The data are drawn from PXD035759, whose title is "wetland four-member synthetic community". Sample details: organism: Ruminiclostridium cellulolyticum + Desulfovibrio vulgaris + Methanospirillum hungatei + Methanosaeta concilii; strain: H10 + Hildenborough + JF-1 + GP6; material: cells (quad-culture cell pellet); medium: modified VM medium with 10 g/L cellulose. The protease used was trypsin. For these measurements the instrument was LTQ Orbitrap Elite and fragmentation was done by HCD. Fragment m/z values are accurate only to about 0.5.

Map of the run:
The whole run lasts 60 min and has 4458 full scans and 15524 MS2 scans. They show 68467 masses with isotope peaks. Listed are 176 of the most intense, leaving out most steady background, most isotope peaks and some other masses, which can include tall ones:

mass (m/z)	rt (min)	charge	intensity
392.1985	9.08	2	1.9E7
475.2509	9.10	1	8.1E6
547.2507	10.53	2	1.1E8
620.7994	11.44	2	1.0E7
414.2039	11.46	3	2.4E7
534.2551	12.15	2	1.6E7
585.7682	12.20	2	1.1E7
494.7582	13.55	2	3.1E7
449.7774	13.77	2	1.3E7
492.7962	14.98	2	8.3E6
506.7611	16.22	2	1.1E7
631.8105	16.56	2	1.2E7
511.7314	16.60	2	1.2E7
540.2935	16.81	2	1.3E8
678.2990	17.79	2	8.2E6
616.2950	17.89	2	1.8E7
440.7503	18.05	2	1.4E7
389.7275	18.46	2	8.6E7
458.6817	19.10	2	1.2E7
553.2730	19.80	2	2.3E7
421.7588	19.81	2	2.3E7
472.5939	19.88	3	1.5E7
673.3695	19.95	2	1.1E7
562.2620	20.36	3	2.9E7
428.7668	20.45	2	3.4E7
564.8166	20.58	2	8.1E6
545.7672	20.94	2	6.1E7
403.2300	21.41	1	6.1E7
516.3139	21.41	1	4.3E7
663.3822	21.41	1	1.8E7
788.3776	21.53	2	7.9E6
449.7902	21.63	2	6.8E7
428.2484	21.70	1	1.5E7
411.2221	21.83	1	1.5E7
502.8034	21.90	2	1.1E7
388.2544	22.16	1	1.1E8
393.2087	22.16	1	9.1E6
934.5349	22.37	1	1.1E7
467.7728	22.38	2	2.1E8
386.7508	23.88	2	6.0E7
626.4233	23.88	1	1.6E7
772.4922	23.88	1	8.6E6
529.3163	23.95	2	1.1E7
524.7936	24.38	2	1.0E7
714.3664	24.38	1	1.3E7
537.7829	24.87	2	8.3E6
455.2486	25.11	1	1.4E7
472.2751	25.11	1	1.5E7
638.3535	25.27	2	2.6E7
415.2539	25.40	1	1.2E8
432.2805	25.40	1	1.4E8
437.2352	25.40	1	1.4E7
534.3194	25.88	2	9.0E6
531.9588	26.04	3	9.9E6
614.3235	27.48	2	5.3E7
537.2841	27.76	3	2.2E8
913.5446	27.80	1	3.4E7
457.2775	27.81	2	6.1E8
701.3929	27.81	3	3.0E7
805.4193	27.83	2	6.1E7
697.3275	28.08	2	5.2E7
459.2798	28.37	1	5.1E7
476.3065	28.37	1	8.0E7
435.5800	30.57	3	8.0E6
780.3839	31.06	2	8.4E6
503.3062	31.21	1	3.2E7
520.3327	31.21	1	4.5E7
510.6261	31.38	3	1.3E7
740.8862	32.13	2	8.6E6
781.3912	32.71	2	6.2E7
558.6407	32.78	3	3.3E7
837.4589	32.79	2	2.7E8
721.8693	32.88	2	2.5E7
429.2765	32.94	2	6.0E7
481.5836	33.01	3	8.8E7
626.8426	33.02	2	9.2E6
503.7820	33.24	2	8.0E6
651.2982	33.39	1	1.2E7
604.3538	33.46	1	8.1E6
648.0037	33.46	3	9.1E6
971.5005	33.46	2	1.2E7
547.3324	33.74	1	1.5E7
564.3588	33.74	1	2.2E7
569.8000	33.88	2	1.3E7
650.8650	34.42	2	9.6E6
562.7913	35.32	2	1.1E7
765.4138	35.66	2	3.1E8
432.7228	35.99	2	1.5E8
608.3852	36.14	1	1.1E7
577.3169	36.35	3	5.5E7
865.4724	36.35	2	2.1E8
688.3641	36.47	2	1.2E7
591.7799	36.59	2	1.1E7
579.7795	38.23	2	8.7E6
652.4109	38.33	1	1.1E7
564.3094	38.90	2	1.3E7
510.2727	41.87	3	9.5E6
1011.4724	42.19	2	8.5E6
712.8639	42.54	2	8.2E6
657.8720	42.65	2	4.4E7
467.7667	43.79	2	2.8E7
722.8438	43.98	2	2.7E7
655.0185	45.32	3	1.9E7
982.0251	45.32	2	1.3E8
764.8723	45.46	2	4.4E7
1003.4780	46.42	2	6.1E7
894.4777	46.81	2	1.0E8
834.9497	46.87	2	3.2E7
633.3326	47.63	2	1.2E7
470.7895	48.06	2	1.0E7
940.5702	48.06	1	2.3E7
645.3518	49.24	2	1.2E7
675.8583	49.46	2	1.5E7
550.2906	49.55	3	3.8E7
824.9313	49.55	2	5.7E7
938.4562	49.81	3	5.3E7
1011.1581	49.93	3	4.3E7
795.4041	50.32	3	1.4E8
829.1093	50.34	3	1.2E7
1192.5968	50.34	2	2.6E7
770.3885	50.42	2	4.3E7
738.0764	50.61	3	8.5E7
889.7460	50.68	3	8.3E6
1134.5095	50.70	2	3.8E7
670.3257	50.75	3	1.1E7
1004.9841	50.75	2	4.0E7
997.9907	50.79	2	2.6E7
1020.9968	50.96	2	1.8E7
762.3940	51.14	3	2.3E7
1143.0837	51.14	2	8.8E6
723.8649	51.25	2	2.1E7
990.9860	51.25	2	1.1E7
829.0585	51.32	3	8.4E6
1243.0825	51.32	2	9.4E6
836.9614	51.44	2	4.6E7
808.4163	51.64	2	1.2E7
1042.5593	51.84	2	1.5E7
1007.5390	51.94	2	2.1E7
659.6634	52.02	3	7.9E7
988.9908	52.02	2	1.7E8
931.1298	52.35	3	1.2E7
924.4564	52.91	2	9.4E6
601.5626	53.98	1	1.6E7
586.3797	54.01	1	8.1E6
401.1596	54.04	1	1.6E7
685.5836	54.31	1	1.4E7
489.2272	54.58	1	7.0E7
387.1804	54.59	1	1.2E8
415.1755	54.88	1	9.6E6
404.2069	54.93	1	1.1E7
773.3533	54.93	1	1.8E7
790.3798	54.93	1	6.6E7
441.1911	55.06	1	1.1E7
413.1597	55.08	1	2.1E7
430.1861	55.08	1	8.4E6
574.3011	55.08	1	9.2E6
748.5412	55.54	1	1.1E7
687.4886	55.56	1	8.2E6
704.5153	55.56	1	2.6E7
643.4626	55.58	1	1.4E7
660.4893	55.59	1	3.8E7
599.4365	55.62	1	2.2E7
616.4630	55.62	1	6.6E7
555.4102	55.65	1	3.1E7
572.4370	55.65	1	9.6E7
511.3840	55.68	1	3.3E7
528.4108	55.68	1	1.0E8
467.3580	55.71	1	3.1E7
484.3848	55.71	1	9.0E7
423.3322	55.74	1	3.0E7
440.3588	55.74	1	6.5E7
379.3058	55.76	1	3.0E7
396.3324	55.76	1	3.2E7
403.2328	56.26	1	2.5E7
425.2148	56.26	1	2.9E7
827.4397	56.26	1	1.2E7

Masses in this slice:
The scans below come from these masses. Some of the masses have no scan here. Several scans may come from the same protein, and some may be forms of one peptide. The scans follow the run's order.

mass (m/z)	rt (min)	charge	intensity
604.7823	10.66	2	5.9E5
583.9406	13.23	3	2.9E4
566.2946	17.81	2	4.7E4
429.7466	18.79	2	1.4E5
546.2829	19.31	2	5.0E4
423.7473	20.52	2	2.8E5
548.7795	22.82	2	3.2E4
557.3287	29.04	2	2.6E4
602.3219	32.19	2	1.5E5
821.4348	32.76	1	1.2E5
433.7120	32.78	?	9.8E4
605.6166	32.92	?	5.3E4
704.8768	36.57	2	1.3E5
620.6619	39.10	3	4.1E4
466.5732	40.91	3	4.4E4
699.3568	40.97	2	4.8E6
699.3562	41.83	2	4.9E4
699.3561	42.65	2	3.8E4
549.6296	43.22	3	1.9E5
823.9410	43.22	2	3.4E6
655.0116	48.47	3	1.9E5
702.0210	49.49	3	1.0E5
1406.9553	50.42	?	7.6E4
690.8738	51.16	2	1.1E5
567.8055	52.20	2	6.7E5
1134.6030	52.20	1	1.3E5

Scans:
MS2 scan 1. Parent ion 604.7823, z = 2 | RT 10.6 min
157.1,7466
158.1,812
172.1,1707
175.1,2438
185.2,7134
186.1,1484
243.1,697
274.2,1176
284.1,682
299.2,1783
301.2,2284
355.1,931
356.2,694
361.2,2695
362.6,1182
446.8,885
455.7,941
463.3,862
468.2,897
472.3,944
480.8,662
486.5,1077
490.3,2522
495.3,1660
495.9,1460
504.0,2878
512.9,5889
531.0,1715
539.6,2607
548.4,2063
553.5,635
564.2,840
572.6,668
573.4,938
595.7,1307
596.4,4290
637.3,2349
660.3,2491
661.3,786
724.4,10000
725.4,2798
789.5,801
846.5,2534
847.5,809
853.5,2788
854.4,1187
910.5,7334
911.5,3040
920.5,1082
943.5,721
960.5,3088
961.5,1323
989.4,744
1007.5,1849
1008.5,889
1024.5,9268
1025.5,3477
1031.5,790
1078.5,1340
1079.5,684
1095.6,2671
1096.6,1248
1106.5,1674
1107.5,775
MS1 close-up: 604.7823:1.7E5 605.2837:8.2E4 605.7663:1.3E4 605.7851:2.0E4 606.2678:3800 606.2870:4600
What each peak is:
175.1	y1 +R
274.2	y2 +V
361.2	y3 +S
490.3	y4 +E
637.3	y5 +M(ox)
724.4	y6 +S
853.5	y7 +E
910.5	y8 +G
455.7	y8++
1024.5	y9 +N
512.9	y9++
1095.6	y10 +A
548.4	y10++
185.2	b2 +LA
299.2	b3 +N
472.3	y4-H2O
1007.5	y9-NH3
1078.5	y10-NH3
468.2	b5-NH3
157.1	a2 or y1-H2O
725.4	y6 13C
854.4	y7 13C
911.5	y8 13C
1008.5	y9-NH3 13C
1025.5	y9 13C
1079.5	y10-NH3 13C
1096.6	y10 13C
Suggested sequence: LANGESM(ox)ESVR
Confidence: 99%
Protein: Alpha-glucan phosphorylase (Ccel_2215, B8I4Q3)

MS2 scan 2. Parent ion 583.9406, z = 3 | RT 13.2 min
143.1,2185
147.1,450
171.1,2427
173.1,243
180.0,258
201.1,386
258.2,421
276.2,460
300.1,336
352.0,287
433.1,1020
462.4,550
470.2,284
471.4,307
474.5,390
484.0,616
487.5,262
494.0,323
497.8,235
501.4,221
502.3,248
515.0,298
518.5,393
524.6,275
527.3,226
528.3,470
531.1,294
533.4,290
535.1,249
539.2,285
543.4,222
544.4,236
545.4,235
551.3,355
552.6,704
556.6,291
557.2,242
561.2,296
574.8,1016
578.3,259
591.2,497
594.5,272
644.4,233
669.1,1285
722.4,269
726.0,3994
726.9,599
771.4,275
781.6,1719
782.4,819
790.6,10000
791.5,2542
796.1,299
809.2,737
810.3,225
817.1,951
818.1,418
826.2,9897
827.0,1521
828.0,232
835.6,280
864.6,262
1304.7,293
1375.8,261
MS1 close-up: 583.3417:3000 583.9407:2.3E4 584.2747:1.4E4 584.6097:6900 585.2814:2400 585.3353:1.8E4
What each peak is:
147.1	y1 +K
276.2	y2 +E
591.2	y5 +ESV
722.4	y6 +M
669.1	y12++
726.0	y13++ +N
790.6	y14++ +E
826.2	y15++ +A
171.1	b2 +VA
300.1	b3 +E
515.0	b10++
258.2	y2-H2O
781.6	y14-H2O++
817.1	y15-H2O++
143.1	a2
Suggested sequence: VAENGRANESMESVEK
Confidence: 99%
Protein: Glycosyltransferase 36 (Ccel_1439, B8I1W7)

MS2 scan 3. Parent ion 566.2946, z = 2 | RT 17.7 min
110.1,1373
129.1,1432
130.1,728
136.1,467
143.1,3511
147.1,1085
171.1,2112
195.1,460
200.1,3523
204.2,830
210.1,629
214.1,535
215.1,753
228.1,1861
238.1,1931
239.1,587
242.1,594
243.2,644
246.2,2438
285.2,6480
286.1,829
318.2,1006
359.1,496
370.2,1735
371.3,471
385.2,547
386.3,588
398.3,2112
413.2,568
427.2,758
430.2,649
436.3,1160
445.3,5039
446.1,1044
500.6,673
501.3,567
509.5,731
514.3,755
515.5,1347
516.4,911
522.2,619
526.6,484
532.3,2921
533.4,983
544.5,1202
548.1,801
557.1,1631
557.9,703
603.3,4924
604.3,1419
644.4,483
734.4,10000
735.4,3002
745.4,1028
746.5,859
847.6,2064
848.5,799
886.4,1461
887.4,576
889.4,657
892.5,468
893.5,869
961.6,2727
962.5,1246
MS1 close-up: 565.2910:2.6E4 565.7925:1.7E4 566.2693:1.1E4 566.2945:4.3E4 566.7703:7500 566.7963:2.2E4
What each peak is:
147.1	y1 +K
204.2	y2 +G
445.3	y5 +PGS
532.3	y6 +S
603.3	y7 +A
734.4	y8 +M
847.6	y9 +I
961.6	y10 +N
171.1	b2 +AV
285.2	b3 +N
398.3	b4 +I
129.1	y1-H2O
427.2	y5-H2O
514.3	y6-H2O
143.1	a2
370.2	a4
501.3	a5
446.1	y5 13C
533.4	y6 13C
604.3	y7 13C
735.4	y8 13C
848.5	y9 13C
962.5	y10 13C
Suggested sequence: AVNIMASPGSGK
Confidence: 99%
Protein: Hydrogenase accessory protein HypB (Ccel_3363, B8I1L7)

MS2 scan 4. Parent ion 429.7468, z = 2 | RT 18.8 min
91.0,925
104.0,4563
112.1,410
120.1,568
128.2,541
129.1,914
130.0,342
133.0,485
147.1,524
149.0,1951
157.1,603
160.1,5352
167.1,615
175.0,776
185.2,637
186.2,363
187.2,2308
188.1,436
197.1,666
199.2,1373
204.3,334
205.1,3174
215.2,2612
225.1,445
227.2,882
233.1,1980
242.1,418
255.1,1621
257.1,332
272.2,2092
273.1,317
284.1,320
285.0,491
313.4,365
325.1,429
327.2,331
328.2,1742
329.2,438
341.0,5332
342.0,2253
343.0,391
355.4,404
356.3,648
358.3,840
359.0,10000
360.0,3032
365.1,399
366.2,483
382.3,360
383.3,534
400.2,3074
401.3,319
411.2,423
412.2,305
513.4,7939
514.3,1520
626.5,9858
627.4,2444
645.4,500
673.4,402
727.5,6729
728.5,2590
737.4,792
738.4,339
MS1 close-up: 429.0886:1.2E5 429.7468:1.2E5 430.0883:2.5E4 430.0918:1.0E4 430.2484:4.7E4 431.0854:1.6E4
What each peak is:
272.2	y2 +PR
400.2	y3 +Q
513.4	y4 +I
626.5	y5 +I
727.5	y6 +T
233.1	b2 +MT
255.1	y2-NH3
382.3	y3-H2O
383.3	y3-NH3
215.2	b2-H2O
328.2	b3-H2O
205.1	a2
401.3	y3 13C
514.3	y4 13C
627.4	y5 13C
728.5	y6 13C
Suggested sequence: MTIIQPR
Confidence: 99%
Protein: DUF2800 domain-containing protein (Ccel_3066, B8I926)

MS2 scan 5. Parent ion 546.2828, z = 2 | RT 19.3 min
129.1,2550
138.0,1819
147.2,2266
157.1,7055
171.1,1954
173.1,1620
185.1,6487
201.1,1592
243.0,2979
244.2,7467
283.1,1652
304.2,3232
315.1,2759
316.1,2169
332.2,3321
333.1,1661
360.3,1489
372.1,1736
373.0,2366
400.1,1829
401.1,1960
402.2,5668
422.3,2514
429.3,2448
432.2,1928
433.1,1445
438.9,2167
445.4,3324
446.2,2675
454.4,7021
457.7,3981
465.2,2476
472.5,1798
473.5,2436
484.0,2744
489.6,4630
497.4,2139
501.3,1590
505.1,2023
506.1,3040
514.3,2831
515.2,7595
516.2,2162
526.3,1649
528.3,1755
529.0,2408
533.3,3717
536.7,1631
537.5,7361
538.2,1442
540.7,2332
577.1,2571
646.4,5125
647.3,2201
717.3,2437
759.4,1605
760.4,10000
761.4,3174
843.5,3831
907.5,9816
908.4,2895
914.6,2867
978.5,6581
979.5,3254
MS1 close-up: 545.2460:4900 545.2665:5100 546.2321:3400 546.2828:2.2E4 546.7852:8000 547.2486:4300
What each peak is:
147.2	y1 +K
244.2	y2 +P
315.1	y3 +A
402.2	y4 +S
515.2	y5 +I
646.4	y6 +M
760.4	y7 +N
907.5	y8 +M(ox)
454.4	y8++
978.5	y9 +A
185.1	b2 +IA
332.2	b3 +M(ox)
446.2	b4 +N
129.1	y1-H2O
429.3	b4-NH3
759.4	b7-H2O
157.1	a2
304.2	a3
537.5	precursor-H2O++
516.2	y5 13C
647.3	y6 13C
761.4	y7 13C
908.4	y8 13C
979.5	y9 13C
Suggested sequence: IAM(ox)NMISAPK
Confidence: 99%
Protein: ABC transporter related (Ccel_3262, B8I0Z5)

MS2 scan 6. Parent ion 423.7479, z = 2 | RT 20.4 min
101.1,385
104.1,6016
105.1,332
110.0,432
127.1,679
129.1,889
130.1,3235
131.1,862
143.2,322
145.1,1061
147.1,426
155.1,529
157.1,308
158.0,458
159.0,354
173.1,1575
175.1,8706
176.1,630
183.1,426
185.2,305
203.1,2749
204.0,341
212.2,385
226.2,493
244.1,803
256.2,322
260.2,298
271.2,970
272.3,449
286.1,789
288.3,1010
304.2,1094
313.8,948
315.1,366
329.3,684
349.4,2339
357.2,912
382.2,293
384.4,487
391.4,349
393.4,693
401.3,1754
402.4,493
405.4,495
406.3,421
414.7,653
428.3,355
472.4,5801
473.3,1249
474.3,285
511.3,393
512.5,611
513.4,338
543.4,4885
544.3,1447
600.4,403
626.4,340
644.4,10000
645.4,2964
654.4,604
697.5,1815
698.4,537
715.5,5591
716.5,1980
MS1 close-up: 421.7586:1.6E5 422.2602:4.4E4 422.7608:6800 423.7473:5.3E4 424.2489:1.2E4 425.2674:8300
What each peak is:
288.3	y2 +LR
401.3	y3 +I
472.4	y4 +A
543.4	y5 +A
644.4	y6 +T
715.5	y7 +A
203.1	b2 +MA
304.2	b3 +T
157.1	y1-H2O
271.2	y2-NH3
384.4	y3-NH3
626.4	y6-H2O
313.8	y6-H2O++
697.5	y7-H2O
349.4	y7-H2O++
185.2	b2-H2O
286.1	b3-H2O
357.2	b4-H2O
428.3	b5-H2O
654.4	b7-H2O
175.1	y1 or a2
402.4	y3 13C
473.3	y4 13C
544.3	y5 13C
645.4	y6 13C
716.5	y7 13C
Suggested sequence: MATAAILR
Confidence: 99%
Protein: Amidohydrolase (Ccel_0798, B8I819)

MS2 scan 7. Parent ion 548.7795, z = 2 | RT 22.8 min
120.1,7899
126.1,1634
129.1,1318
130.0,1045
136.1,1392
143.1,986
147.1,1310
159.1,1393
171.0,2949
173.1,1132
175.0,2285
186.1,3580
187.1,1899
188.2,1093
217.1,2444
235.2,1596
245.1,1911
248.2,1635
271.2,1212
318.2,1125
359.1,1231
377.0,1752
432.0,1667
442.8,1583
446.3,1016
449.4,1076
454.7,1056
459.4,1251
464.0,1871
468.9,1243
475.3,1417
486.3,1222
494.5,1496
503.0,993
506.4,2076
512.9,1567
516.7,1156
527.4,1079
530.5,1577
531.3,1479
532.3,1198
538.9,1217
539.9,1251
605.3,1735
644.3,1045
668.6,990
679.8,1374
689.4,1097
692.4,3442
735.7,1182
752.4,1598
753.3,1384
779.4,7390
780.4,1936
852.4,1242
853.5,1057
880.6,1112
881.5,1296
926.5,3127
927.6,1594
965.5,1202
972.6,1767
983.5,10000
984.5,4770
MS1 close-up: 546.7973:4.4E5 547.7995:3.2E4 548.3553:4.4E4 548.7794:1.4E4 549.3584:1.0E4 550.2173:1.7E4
What each peak is:
147.1	y1 +K
248.2	y2 +T
506.4	y4 +EE
605.3	y5 +V
692.4	y6 +S
779.4	y7 +S
926.5	y8 +F
464.0	y8++
983.5	y9 +G
171.0	b2 +IG
318.2	b3 +F
129.1	y1-H2O
965.5	y9-H2O
143.1	a2
539.9	precursor-H2O++
120.1	imm. F
780.4	y7 13C
927.6	y8 13C
984.5	y9 13C
Suggested sequence: IGFSSVEETK
Confidence: 99%
Protein: ABC transporter related (Ccel_3262, B8I0Z5)

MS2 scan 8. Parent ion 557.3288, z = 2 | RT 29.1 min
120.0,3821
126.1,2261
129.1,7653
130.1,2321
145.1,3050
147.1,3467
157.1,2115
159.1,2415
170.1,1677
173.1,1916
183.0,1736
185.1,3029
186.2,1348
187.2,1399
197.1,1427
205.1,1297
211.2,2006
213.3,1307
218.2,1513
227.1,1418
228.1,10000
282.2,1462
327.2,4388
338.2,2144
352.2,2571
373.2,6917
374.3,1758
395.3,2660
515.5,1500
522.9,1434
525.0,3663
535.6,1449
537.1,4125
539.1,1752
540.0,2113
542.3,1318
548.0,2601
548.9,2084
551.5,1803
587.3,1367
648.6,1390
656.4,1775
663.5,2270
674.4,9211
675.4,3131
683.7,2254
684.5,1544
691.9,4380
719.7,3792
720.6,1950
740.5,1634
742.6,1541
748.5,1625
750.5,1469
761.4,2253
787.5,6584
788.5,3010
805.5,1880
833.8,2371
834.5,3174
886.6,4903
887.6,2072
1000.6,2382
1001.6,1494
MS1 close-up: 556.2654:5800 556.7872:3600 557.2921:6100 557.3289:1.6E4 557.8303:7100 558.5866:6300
What each peak is:
147.1	y1 +K
373.2	y3 +PE
587.3	y5 +TL
674.4	y6 +S
787.5	y7 +I
886.6	y8 +V
1000.6	y9 +N
228.1	b2 +IN
327.2	b3 +V
129.1	y1-H2O
656.4	y6-H2O
211.2	b2-NH3
374.3	y3 13C
675.4	y6 13C
788.5	y7 13C
887.6	y8 13C
1001.6	y9 13C
Suggested sequence: INVISTLPEK
Confidence: 99%
Protein: Alpha-glucan phosphorylase (Ccel_2215, B8I4Q3)

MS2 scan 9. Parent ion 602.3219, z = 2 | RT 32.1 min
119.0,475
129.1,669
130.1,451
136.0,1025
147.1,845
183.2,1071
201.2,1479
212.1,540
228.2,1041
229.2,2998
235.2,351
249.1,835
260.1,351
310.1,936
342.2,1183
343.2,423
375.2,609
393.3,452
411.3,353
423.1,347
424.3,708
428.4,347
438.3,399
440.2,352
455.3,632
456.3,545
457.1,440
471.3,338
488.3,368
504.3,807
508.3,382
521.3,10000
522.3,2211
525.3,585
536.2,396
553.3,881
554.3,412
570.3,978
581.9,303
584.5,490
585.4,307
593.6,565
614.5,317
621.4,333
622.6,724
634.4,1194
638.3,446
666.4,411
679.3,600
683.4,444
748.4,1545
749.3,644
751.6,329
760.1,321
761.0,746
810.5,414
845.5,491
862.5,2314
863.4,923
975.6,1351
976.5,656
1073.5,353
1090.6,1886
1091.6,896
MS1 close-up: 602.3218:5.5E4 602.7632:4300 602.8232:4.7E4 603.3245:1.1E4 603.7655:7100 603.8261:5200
What each peak is:
147.1	y1 +K
310.1	y2 +Y
424.3	y3 +N
521.3	y4 +P
634.4	y5 +I
748.4	y6 +N
862.5	y7 +N
975.6	y8 +L
488.3	y8++
1090.6	y9 +D
229.2	b2 +ID
342.2	b3 +L
456.3	b4 +N
570.3	b5 +N
683.4	b6 +I
129.1	y1-H2O
504.3	y4-NH3
845.5	y7-NH3
1073.5	y9-NH3
438.3	b4-H2O
553.3	b5-NH3
666.4	b6-NH3
201.2	a2
428.4	a4
136.0	imm. Y
522.3	y4 13C
554.3	b5-NH3 13C
749.3	y6 13C
863.4	y7 13C
976.5	y8 13C
1091.6	y9 13C
Suggested sequence: IDLNNIPNYK
Confidence: 99%
Protein: Extracellular solute-binding protein family 1 (Ccel_0892, B8I8N1)

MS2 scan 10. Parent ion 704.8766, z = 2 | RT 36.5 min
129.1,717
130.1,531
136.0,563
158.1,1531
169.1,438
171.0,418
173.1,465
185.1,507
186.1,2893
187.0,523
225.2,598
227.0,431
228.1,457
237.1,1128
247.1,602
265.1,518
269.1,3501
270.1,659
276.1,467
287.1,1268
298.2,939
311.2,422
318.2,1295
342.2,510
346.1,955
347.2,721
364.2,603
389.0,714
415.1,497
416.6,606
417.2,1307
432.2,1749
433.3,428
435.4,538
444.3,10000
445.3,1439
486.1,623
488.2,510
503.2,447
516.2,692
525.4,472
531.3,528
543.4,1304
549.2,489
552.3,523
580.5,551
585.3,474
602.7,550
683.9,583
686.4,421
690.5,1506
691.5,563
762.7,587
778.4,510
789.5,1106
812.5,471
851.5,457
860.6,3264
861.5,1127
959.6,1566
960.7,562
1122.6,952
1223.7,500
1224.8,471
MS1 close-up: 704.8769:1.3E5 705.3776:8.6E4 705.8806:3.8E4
What each peak is:
276.1	y2 +EK
347.2	y3 +A
444.3	y4 +P
543.4	y5 +V
690.5	y6 +F
346.1	y6++
789.5	y7 +V
860.6	y8 +A
959.6	y9 +V
1122.6	y10 +Y
1223.7	y11 +T
186.1	b2 +NA
287.1	b3 +T
129.1	y1-H2O
525.4	y5-H2O
169.1	b2-NH3
269.1	b3-H2O
432.2	b4-H2O
531.3	b5-H2O
158.1	a2
136.0	imm. Y
445.3	y4 13C
861.5	y8 13C
960.7	y9 13C
1224.8	y11 13C
Suggested sequence: NATYVAVFVPAEK
Confidence: 99%
Protein: A-type ATP synthase subunit I (atpI, F4BZ07, Methanothrix soehngenii)

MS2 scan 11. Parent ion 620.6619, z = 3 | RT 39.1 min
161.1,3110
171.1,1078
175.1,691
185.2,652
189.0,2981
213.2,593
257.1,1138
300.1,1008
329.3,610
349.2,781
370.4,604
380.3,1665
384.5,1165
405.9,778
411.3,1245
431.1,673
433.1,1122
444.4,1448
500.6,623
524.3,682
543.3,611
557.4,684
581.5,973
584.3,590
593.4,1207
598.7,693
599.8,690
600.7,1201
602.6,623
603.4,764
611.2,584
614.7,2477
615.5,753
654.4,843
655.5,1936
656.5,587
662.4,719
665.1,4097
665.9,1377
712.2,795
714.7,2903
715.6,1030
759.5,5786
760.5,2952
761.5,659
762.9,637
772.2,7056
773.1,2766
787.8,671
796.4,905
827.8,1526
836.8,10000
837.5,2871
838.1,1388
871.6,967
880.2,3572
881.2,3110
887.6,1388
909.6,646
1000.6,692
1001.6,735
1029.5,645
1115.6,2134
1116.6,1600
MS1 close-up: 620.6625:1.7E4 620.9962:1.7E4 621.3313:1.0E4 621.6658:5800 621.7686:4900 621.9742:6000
What each peak is:
175.1	y1 +R
662.4	y6
759.5	y7 +P
380.3	y7++
887.6	y8 +K
444.4	y8++
1000.6	y9 +L
557.4	y10++ +L
614.7	y11++ +N
665.1	y12++ +T
714.7	y13++ +V
772.2	y14++ +D
836.8	y15++ +E
880.2	y16++ +S
189.0	b2 +TS
433.1	b4 +ED
171.1	b2-H2O
300.1	b3-H2O
161.1	a2
760.5	y7 13C
Suggested sequence: TSEDVTNLLKPTGLTDR
Confidence: 99%
Protein: Uncharacterized protein (Ccel_3289, B8I122)

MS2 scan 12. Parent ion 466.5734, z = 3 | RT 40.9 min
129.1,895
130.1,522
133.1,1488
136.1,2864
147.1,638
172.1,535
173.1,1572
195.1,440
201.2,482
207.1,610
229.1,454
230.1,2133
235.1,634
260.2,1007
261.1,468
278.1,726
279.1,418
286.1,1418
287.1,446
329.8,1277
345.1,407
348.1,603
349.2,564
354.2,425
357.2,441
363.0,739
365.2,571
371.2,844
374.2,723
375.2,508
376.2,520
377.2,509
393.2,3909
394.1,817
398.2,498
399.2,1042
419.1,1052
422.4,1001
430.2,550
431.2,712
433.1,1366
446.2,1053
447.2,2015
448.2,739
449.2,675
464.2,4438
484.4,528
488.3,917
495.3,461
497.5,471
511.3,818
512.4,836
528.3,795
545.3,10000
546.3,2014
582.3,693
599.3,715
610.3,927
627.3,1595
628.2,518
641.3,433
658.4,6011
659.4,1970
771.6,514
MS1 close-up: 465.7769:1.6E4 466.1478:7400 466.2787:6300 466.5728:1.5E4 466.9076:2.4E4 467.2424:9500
What each peak is:
147.1	y1 +K
260.2	y2 +L
374.2	y3 +N
488.3	y4 +N
545.3	y5 +G
658.4	y6 +L
329.8	y6++
771.6	y7 +I
230.1	b2 +DN
393.2	b3 +Y
464.2	b4 +A
627.3	b5 +Y
129.1	y1-H2O
528.3	y5-NH3
376.2	b3-NH3
446.2	b4-H2O
447.2	b4-NH3
610.3	b5-NH3
365.2	a3
136.1	imm. Y
394.1	b3 13C
448.2	b4-NH3 13C
546.3	y5 13C
628.2	b5 13C
659.4	y6 13C
Suggested sequence: DNYAYILGNNLK
Confidence: 99%
Protein: SEC-C motif domain protein (Ccel_2572, B8I6Q8)

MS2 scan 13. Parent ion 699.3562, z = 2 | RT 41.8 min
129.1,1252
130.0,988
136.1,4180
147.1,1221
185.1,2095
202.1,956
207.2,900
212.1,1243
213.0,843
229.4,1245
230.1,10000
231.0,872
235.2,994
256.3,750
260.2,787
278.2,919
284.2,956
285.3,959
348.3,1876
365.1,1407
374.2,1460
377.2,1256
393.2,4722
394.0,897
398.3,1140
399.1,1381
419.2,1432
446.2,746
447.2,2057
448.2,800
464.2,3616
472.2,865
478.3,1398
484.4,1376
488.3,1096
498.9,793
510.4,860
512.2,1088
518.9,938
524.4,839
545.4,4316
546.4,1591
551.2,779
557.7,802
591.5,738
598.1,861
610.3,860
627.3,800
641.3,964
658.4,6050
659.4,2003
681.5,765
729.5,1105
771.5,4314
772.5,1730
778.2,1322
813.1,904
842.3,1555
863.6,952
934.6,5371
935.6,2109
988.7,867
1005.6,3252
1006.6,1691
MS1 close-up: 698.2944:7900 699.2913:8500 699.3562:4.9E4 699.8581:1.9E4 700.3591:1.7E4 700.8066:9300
The same neutral mass as scan 12, in a different charge state. The peaks in common include that scan's b5, y1, y2, y3, y4, y5, y6 and y7.
What each peak is:
147.1	y1 +K
260.2	y2 +L
374.2	y3 +N
488.3	y4 +N
545.4	y5 +G
658.4	y6 +L
771.5	y7 +I
934.6	y8 +Y
1005.6	y9 +A
230.1	b2 +DN
393.2	b3 +Y
464.2	b4 +A
627.3	b5 +Y
129.1	y1-H2O
212.1	b2-H2O
446.2	b4-H2O
447.2	b4-NH3
610.3	b5-NH3
202.1	a2
365.1	a3
136.1	imm. Y
448.2	b4-NH3 13C
546.4	y5 13C
659.4	y6 13C
772.5	y7 13C
935.6	y8 13C
1006.6	y9 13C
Suggested sequence: DNYAYILGNNLK
Confidence: 99%
Protein: SEC-C motif domain protein (Ccel_2572, B8I6Q8)

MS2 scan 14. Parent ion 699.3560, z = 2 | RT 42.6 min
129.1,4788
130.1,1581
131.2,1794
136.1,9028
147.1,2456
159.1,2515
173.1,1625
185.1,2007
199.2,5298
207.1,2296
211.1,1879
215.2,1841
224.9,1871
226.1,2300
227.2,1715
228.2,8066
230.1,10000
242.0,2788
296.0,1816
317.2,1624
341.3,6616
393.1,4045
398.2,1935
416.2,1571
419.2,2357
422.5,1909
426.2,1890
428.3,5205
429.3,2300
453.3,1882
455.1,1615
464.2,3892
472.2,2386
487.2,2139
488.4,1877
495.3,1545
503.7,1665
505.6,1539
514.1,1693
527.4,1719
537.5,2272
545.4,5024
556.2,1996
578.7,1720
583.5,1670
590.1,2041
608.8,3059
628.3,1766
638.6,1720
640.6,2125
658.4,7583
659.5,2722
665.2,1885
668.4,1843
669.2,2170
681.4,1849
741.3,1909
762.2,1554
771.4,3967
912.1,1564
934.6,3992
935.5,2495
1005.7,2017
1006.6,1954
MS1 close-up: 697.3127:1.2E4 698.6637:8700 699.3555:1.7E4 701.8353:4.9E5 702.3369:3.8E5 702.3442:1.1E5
Same precursor as scan 13. Shared peaks include scan 13's b3, b4, y1, y5, y6, y7, y8 and y9.
What each peak is:
147.1	y1 +K
545.4	y5
658.4	y6 +L
771.4	y7 +I
934.6	y8 +Y
1005.7	y9 +A
230.1	b2 +DN
393.1	b3 +Y
464.2	b4 +A
129.1	y1-H2O
136.1	imm. Y
659.5	y6 13C
935.5	y8 13C
Suggested sequence: DNYAYILGNNLK
Confidence: 99%
Protein: SEC-C motif domain protein (Ccel_2572, B8I6Q8)

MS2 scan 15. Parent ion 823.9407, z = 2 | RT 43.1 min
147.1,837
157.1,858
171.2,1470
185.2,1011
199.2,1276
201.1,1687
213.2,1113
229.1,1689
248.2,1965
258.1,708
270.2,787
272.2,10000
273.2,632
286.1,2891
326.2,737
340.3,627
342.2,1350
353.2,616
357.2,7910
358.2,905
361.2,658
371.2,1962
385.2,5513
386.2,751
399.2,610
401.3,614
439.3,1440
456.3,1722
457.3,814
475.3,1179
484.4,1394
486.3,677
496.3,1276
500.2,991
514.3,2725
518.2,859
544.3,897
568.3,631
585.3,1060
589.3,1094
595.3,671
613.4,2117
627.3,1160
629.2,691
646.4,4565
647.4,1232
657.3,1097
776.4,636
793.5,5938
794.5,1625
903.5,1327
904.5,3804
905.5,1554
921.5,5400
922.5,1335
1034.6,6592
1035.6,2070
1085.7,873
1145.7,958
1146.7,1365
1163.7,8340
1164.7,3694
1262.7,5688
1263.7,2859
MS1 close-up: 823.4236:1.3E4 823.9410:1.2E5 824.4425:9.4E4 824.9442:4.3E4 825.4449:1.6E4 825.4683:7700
What each peak is:
147.1	y1 +K
248.2	y2 +T
361.2	y3 +I
475.3	y4 +N
589.3	y5 +N
646.4	y6 +G
793.5	y7 +F
921.5	y8 +Q
1034.6	y9 +I
1163.7	y10 +E
1262.7	y11 +V
157.1	b2 +VG
272.2	b3 +D
385.2	b4 +I
484.4	b5 +V
613.4	b6 +E
629.2	y6-NH3
776.4	y7-NH3
903.5	y8-H2O
904.5	y8-NH3
1145.7	y10-H2O
1146.7	y10-NH3
595.3	b6-H2O
357.2	a4
456.3	a5
585.3	a6
386.2	b4 13C
647.4	y6 13C
794.5	y7 13C
905.5	y8-NH3 13C
922.5	y8 13C
1035.6	y9 13C
1164.7	y10 13C
1263.7	y11 13C
Suggested sequence: VGDIVEIQFGNNITK
Confidence: 99%
Protein: RQC P-site tRNA stabilizing factor (rqcP, B8I050)

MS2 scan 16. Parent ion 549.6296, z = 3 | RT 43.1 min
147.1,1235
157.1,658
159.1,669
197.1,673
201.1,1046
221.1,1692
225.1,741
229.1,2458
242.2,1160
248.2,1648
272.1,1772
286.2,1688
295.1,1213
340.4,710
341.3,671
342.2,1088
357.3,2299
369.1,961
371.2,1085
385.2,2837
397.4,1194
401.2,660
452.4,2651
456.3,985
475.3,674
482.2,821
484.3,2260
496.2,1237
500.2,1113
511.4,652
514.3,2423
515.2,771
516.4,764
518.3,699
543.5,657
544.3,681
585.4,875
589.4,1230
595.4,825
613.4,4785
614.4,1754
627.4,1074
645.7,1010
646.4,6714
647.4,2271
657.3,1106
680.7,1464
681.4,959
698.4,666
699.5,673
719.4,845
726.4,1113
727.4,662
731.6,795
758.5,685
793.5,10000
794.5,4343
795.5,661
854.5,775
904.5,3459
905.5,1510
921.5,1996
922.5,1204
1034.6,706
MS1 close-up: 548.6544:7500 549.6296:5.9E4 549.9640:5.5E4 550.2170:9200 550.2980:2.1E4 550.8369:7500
The same neutral mass as scan 15, at another charge and at about the same time. The peaks in common include that scan's y1, y2, y4, y5, y6, y7, y8 and y9.
What each peak is:
147.1	y1 +K
248.2	y2 +T
475.3	y4 +NI
589.4	y5 +N
646.4	y6 +G
793.5	y7 +F
397.4	y7++
921.5	y8 +Q
1034.6	y9 +I
518.3	y9++
157.1	b2 +VG
272.1	b3 +D
385.2	b4 +I
484.3	b5 +V
613.4	b6 +E
726.4	b7 +I
854.5	b8 +Q
904.5	y8-NH3
452.4	y8-H2O++
595.4	b6-H2O
357.3	a4
456.3	a5
585.4	a6
614.4	b6 13C
647.4	y6 13C
727.4	b7 13C
794.5	y7 13C
905.5	y8-NH3 13C
922.5	y8 13C
Suggested sequence: VGDIVEIQFGNNITK
Confidence: 99%
Protein: RQC P-site tRNA stabilizing factor (rqcP, B8I050)

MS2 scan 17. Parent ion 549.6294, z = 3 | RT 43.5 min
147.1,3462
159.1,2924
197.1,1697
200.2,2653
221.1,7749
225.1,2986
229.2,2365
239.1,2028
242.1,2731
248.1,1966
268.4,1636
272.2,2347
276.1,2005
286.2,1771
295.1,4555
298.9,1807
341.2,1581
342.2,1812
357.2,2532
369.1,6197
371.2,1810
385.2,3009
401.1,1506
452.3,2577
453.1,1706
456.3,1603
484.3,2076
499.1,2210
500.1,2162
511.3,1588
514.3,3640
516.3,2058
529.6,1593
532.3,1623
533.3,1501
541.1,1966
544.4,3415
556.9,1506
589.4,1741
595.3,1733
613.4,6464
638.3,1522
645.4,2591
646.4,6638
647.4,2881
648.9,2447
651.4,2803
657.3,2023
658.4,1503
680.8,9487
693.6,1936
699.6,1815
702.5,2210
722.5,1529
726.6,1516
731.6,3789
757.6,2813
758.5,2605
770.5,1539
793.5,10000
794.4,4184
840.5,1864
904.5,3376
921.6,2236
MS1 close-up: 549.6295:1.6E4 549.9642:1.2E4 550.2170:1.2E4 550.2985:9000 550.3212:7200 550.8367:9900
Same neutral mass as scan 15, at another charge and at about the same time. Shared peaks include that scan's b5, b6, y1, y2, y5, y6, y7 and y8.
What each peak is:
147.1	y1 +K
248.1	y2 +T
589.4	y5 +NNI
295.1	y5++
646.4	y6 +G
793.5	y7 +F
921.6	y8 +Q
272.2	b3 +VGD
385.2	b4 +I
484.3	b5 +V
613.4	b6 +E
595.3	b6-H2O
357.2	a4
647.4	y6 13C
794.4	y7 13C
Suggested sequence: VGDIVEIQFGNNITK
Confidence: 99%
Protein: RQC P-site tRNA stabilizing factor (rqcP, B8I050)

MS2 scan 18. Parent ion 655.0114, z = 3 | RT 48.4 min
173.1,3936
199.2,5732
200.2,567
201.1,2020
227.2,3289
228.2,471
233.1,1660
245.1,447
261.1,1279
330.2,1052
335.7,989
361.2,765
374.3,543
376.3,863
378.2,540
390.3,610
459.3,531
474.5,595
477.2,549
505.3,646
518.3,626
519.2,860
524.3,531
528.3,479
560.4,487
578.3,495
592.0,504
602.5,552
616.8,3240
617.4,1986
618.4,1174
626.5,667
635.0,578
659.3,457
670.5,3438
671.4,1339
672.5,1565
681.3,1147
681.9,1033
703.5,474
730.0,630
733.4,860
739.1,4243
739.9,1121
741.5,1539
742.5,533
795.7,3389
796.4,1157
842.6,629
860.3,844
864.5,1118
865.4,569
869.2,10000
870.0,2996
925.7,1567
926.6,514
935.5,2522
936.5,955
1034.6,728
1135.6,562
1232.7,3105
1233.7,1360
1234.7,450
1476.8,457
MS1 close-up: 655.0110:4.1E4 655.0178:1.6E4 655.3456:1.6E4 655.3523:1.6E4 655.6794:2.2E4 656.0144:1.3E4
What each peak is:
390.3	y3 +SRK
618.4	y5 +VE
733.4	y6 +D
864.5	y7 +M
935.5	y8 +A
1034.6	y9 +V
518.3	y9++
1135.6	y10 +T
1232.7	y11 +P
616.8	y11++
681.3	y12++ +E
1476.8	y13 +D
739.1	y13++
795.7	y14++ +L
869.2	y15++ +F
925.7	y16++ +L
227.2	b2 +IL
374.3	b3 +F
602.5	b5 +LD
672.5	y12-H2O++
730.0	y13-H2O++
199.2	a2
703.5	a6
865.4	y7 13C
936.5	y8 13C
1233.7	y11 13C
Suggested sequence: ILFLDEPTVAMDVESRK
Confidence: 99%
Protein: ABC transporter related (Ccel_3262, B8I0Z5)

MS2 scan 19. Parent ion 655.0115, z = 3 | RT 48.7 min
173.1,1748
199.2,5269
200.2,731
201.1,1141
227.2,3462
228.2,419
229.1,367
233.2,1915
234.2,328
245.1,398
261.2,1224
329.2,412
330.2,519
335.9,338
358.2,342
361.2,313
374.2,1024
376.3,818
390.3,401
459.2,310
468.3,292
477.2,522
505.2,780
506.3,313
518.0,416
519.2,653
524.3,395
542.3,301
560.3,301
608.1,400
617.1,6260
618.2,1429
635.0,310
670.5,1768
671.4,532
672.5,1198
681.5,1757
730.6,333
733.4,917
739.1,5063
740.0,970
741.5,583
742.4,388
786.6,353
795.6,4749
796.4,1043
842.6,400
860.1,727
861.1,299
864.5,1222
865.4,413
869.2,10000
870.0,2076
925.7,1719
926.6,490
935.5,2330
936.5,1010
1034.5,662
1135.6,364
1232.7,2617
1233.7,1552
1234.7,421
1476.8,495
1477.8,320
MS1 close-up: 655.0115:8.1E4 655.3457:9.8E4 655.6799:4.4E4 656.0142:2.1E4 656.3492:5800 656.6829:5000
Same precursor as scan 18 and at about the same time. Recurring here: that scan's y11, y11++, y12++, y13, y13++, y14++, y15++ and y16++.
What each peak is:
390.3	y3 +SRK
519.2	y4 +E
733.4	y6 +DV
864.5	y7 +M
935.5	y8 +A
468.3	y8++
1034.5	y9 +V
518.0	y9++
1135.6	y10 +T
1232.7	y11 +P
617.1	y11++
681.5	y12++ +E
1476.8	y13 +D
739.1	y13++
795.6	y14++ +L
869.2	y15++ +F
925.7	y16++ +L
227.2	b2 +IL
374.2	b3 +F
672.5	y12-H2O++
786.6	y14-H2O++
860.1	y15-H2O++
199.2	a2
865.4	y7 13C
936.5	y8 13C
1233.7	y11 13C
1477.8	y13 13C
Suggested sequence: ILFLDEPTVAMDVESRK
Confidence: 99%
Protein: ABC transporter related (Ccel_3262, B8I0Z5)

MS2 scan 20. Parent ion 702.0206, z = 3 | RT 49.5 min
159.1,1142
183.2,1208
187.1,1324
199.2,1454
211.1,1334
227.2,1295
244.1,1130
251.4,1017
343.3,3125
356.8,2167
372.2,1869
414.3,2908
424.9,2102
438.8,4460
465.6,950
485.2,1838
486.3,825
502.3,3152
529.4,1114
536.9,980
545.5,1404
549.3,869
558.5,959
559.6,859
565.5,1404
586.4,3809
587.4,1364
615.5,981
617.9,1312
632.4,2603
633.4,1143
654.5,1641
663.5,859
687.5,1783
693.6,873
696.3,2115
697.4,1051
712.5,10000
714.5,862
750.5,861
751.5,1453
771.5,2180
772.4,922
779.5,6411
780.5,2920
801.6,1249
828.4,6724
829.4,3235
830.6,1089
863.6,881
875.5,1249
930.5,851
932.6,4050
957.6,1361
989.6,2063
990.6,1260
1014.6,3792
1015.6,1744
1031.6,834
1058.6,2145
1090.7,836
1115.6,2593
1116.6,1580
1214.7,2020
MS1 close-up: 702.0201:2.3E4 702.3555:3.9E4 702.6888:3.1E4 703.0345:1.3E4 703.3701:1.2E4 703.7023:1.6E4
What each peak is:
343.3	y3 +PVK
414.3	y4 +A
529.4	y5 +D
586.4	y6 +G
714.5	y7 +Q
771.5	y8 +G
828.4	y9 +G
957.6	y10 +E
1014.6	y11 +G
1115.6	y12 +T
558.5	y12++
663.5	y14++ +PL
372.2	b3 +AYH
485.2	b4 +L
632.4	b5 +F
779.5	b6 +F
438.8	b7++ +P
989.6	b8 +L
1090.7	b9 +T
801.6	y16-H2O++
565.5	b10-H2O++
587.4	y6 13C
633.4	b5 13C
772.4	y8 13C
780.5	b6 13C
829.4	y9 13C
990.6	b8 13C
1015.6	y11 13C
1116.6	y12 13C
Suggested sequence: AYHLFFPLTGEGGQGDAPVK
Confidence: 99%
Protein: Glycosyltransferase 36 (Ccel_1439, B8I1W7)

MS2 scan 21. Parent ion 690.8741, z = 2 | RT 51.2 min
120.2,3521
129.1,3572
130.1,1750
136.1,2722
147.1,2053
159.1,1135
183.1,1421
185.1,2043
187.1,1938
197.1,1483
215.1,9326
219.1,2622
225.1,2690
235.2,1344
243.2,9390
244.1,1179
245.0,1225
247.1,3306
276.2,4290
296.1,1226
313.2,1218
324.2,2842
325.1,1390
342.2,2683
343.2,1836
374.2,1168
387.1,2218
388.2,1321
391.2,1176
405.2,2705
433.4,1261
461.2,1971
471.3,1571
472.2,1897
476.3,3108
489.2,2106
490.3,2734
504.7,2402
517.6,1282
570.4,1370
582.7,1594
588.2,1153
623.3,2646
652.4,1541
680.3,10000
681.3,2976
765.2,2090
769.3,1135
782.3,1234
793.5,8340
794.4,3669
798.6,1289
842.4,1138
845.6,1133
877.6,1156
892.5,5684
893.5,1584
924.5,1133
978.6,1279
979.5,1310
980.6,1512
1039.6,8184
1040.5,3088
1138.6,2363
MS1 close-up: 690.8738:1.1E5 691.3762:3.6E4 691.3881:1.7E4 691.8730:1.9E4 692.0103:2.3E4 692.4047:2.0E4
What each peak is:
147.1	y1 +K
276.2	y2 +E
405.2	y3 +E
476.3	y4 +A
623.3	y5 +F
680.3	y6 +G
793.5	y7 +L
892.5	y8 +V
1039.6	y9 +F
1138.6	y10 +V
243.2	b2 +EL
342.2	b3 +V
489.2	b4 +F
588.2	b5 +V
129.1	y1-H2O
225.1	b2-H2O
324.2	b3-H2O
471.3	b4-H2O
570.4	b5-H2O
215.1	a2
461.2	a4
120.2	imm. F
681.3	y6 13C
794.4	y7 13C
893.5	y8 13C
1040.5	y9 13C
Suggested sequence: ELVFVLGFAEEK
Confidence: 99%
Protein: Glycosyltransferase 36 (Ccel_1439, B8I1W7)

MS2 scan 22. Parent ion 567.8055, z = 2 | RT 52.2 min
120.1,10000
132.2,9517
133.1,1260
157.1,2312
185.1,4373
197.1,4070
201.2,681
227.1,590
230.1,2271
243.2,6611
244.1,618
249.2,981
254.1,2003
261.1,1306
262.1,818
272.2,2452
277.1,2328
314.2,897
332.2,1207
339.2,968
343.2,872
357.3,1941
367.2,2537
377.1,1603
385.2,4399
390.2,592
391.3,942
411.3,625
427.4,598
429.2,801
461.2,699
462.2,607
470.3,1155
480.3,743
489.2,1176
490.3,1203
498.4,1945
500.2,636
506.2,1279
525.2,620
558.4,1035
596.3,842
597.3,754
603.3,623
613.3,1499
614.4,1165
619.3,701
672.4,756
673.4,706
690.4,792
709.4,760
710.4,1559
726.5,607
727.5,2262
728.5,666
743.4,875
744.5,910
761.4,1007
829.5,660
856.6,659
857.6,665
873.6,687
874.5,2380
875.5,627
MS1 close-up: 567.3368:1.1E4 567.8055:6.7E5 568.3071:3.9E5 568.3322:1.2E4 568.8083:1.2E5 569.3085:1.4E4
What each peak is:
132.2	y1 +L
261.1	y2 +E
185.1	b2 +IA
272.2	b3 +S
385.2	b4 +L
498.4	b5 +I
613.3	b6 +D
727.5	b7 +N
874.5	b8 +F
243.2	y2-H2O
390.2	y3-H2O
619.3	y5-H2O
254.1	b3-H2O
367.2	b4-H2O
480.3	b5-H2O
709.4	b7-H2O
710.4	b7-NH3
856.6	b8-H2O
857.6	b8-NH3
157.1	a2
357.3	a4
470.3	a5
120.1	imm. F
728.5	b7 13C
875.5	b8 13C
Suggested sequence: IASLIDNFEL
Confidence: 99%
Protein: ABC transporter related (Ccel_3262, B8I0Z5)

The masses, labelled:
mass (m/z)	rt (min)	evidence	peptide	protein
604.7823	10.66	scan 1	LANGESM(ox)ESVR	Alpha-glucan phosphorylase (B8I4Q3)
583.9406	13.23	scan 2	VAENGRANESMESVEK	Glycosyltransferase 36 (B8I1W7)
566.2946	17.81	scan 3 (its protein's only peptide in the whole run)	AVNIMASPGSGK	Hydrogenase accessory protein HypB (B8I1L7) (rests on one peptide)
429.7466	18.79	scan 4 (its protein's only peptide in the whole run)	MTIIQPR	DUF2800 domain-containing protein (B8I926) (rests on one peptide)
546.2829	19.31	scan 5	IAM(ox)NMISAPK	ABC transporter related (B8I0Z5)
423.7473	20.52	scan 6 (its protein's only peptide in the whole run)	MATAAILR	Amidohydrolase (B8I819) (rests on one peptide)
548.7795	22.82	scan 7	IGFSSVEETK	ABC transporter related (B8I0Z5)
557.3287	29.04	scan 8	INVISTLPEK	Alpha-glucan phosphorylase (B8I4Q3)
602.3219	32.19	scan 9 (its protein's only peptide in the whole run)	IDLNNIPNYK	Extracellular solute-binding protein family 1 (B8I8N1) (rests on one peptide)
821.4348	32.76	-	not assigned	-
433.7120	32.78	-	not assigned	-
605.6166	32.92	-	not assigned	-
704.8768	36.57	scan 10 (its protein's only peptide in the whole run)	NATYVAVFVPAEK	atpI (rests on one peptide)
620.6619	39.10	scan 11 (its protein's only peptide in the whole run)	TSEDVTNLLKPTGLTDR	Uncharacterized protein (B8I122) (rests on one peptide)
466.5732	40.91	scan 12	DNYAYILGNNLK	SEC-C motif domain protein (B8I6Q8)
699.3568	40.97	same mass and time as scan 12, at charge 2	DNYAYILGNNLK	SEC-C motif domain protein (B8I6Q8)
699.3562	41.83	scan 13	DNYAYILGNNLK	SEC-C motif domain protein (B8I6Q8)
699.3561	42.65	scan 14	DNYAYILGNNLK	SEC-C motif domain protein (B8I6Q8)
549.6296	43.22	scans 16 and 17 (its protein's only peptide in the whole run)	VGDIVEIQFGNNITK	rqcP (rests on one peptide)
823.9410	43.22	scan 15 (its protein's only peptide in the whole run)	VGDIVEIQFGNNITK	rqcP (rests on one peptide)
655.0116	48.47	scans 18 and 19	ILFLDEPTVAMDVESRK	ABC transporter related (B8I0Z5)
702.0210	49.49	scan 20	AYHLFFPLTGEGGQGDAPVK	Glycosyltransferase 36 (B8I1W7)
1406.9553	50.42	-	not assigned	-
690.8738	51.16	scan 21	ELVFVLGFAEEK	Glycosyltransferase 36 (B8I1W7)
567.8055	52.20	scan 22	IASLIDNFEL	ABC transporter related (B8I0Z5)
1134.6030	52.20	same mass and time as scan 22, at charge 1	IASLIDNFEL	ABC transporter related (B8I0Z5)

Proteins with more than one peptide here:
- Scans 1 and 8: 2 peptides of Alpha-glucan phosphorylase (Ccel_2215, B8I4Q3). These scans cover residues 7-16 and 477-487 of its 853 residues.
- Scans 2, 20 and 21: 3 peptides of Glycosyltransferase 36 (Ccel_1439, B8I1W7). These scans cover residues 257-268, 381-400 and 572-587 of its 784 residues.
- Scans 5, 7, 18, 19 and 22: 4 peptides of ABC transporter related (Ccel_3262, B8I0Z5). These scans cover residues 116-125, 146-172 and 234-243 of its 320 residues.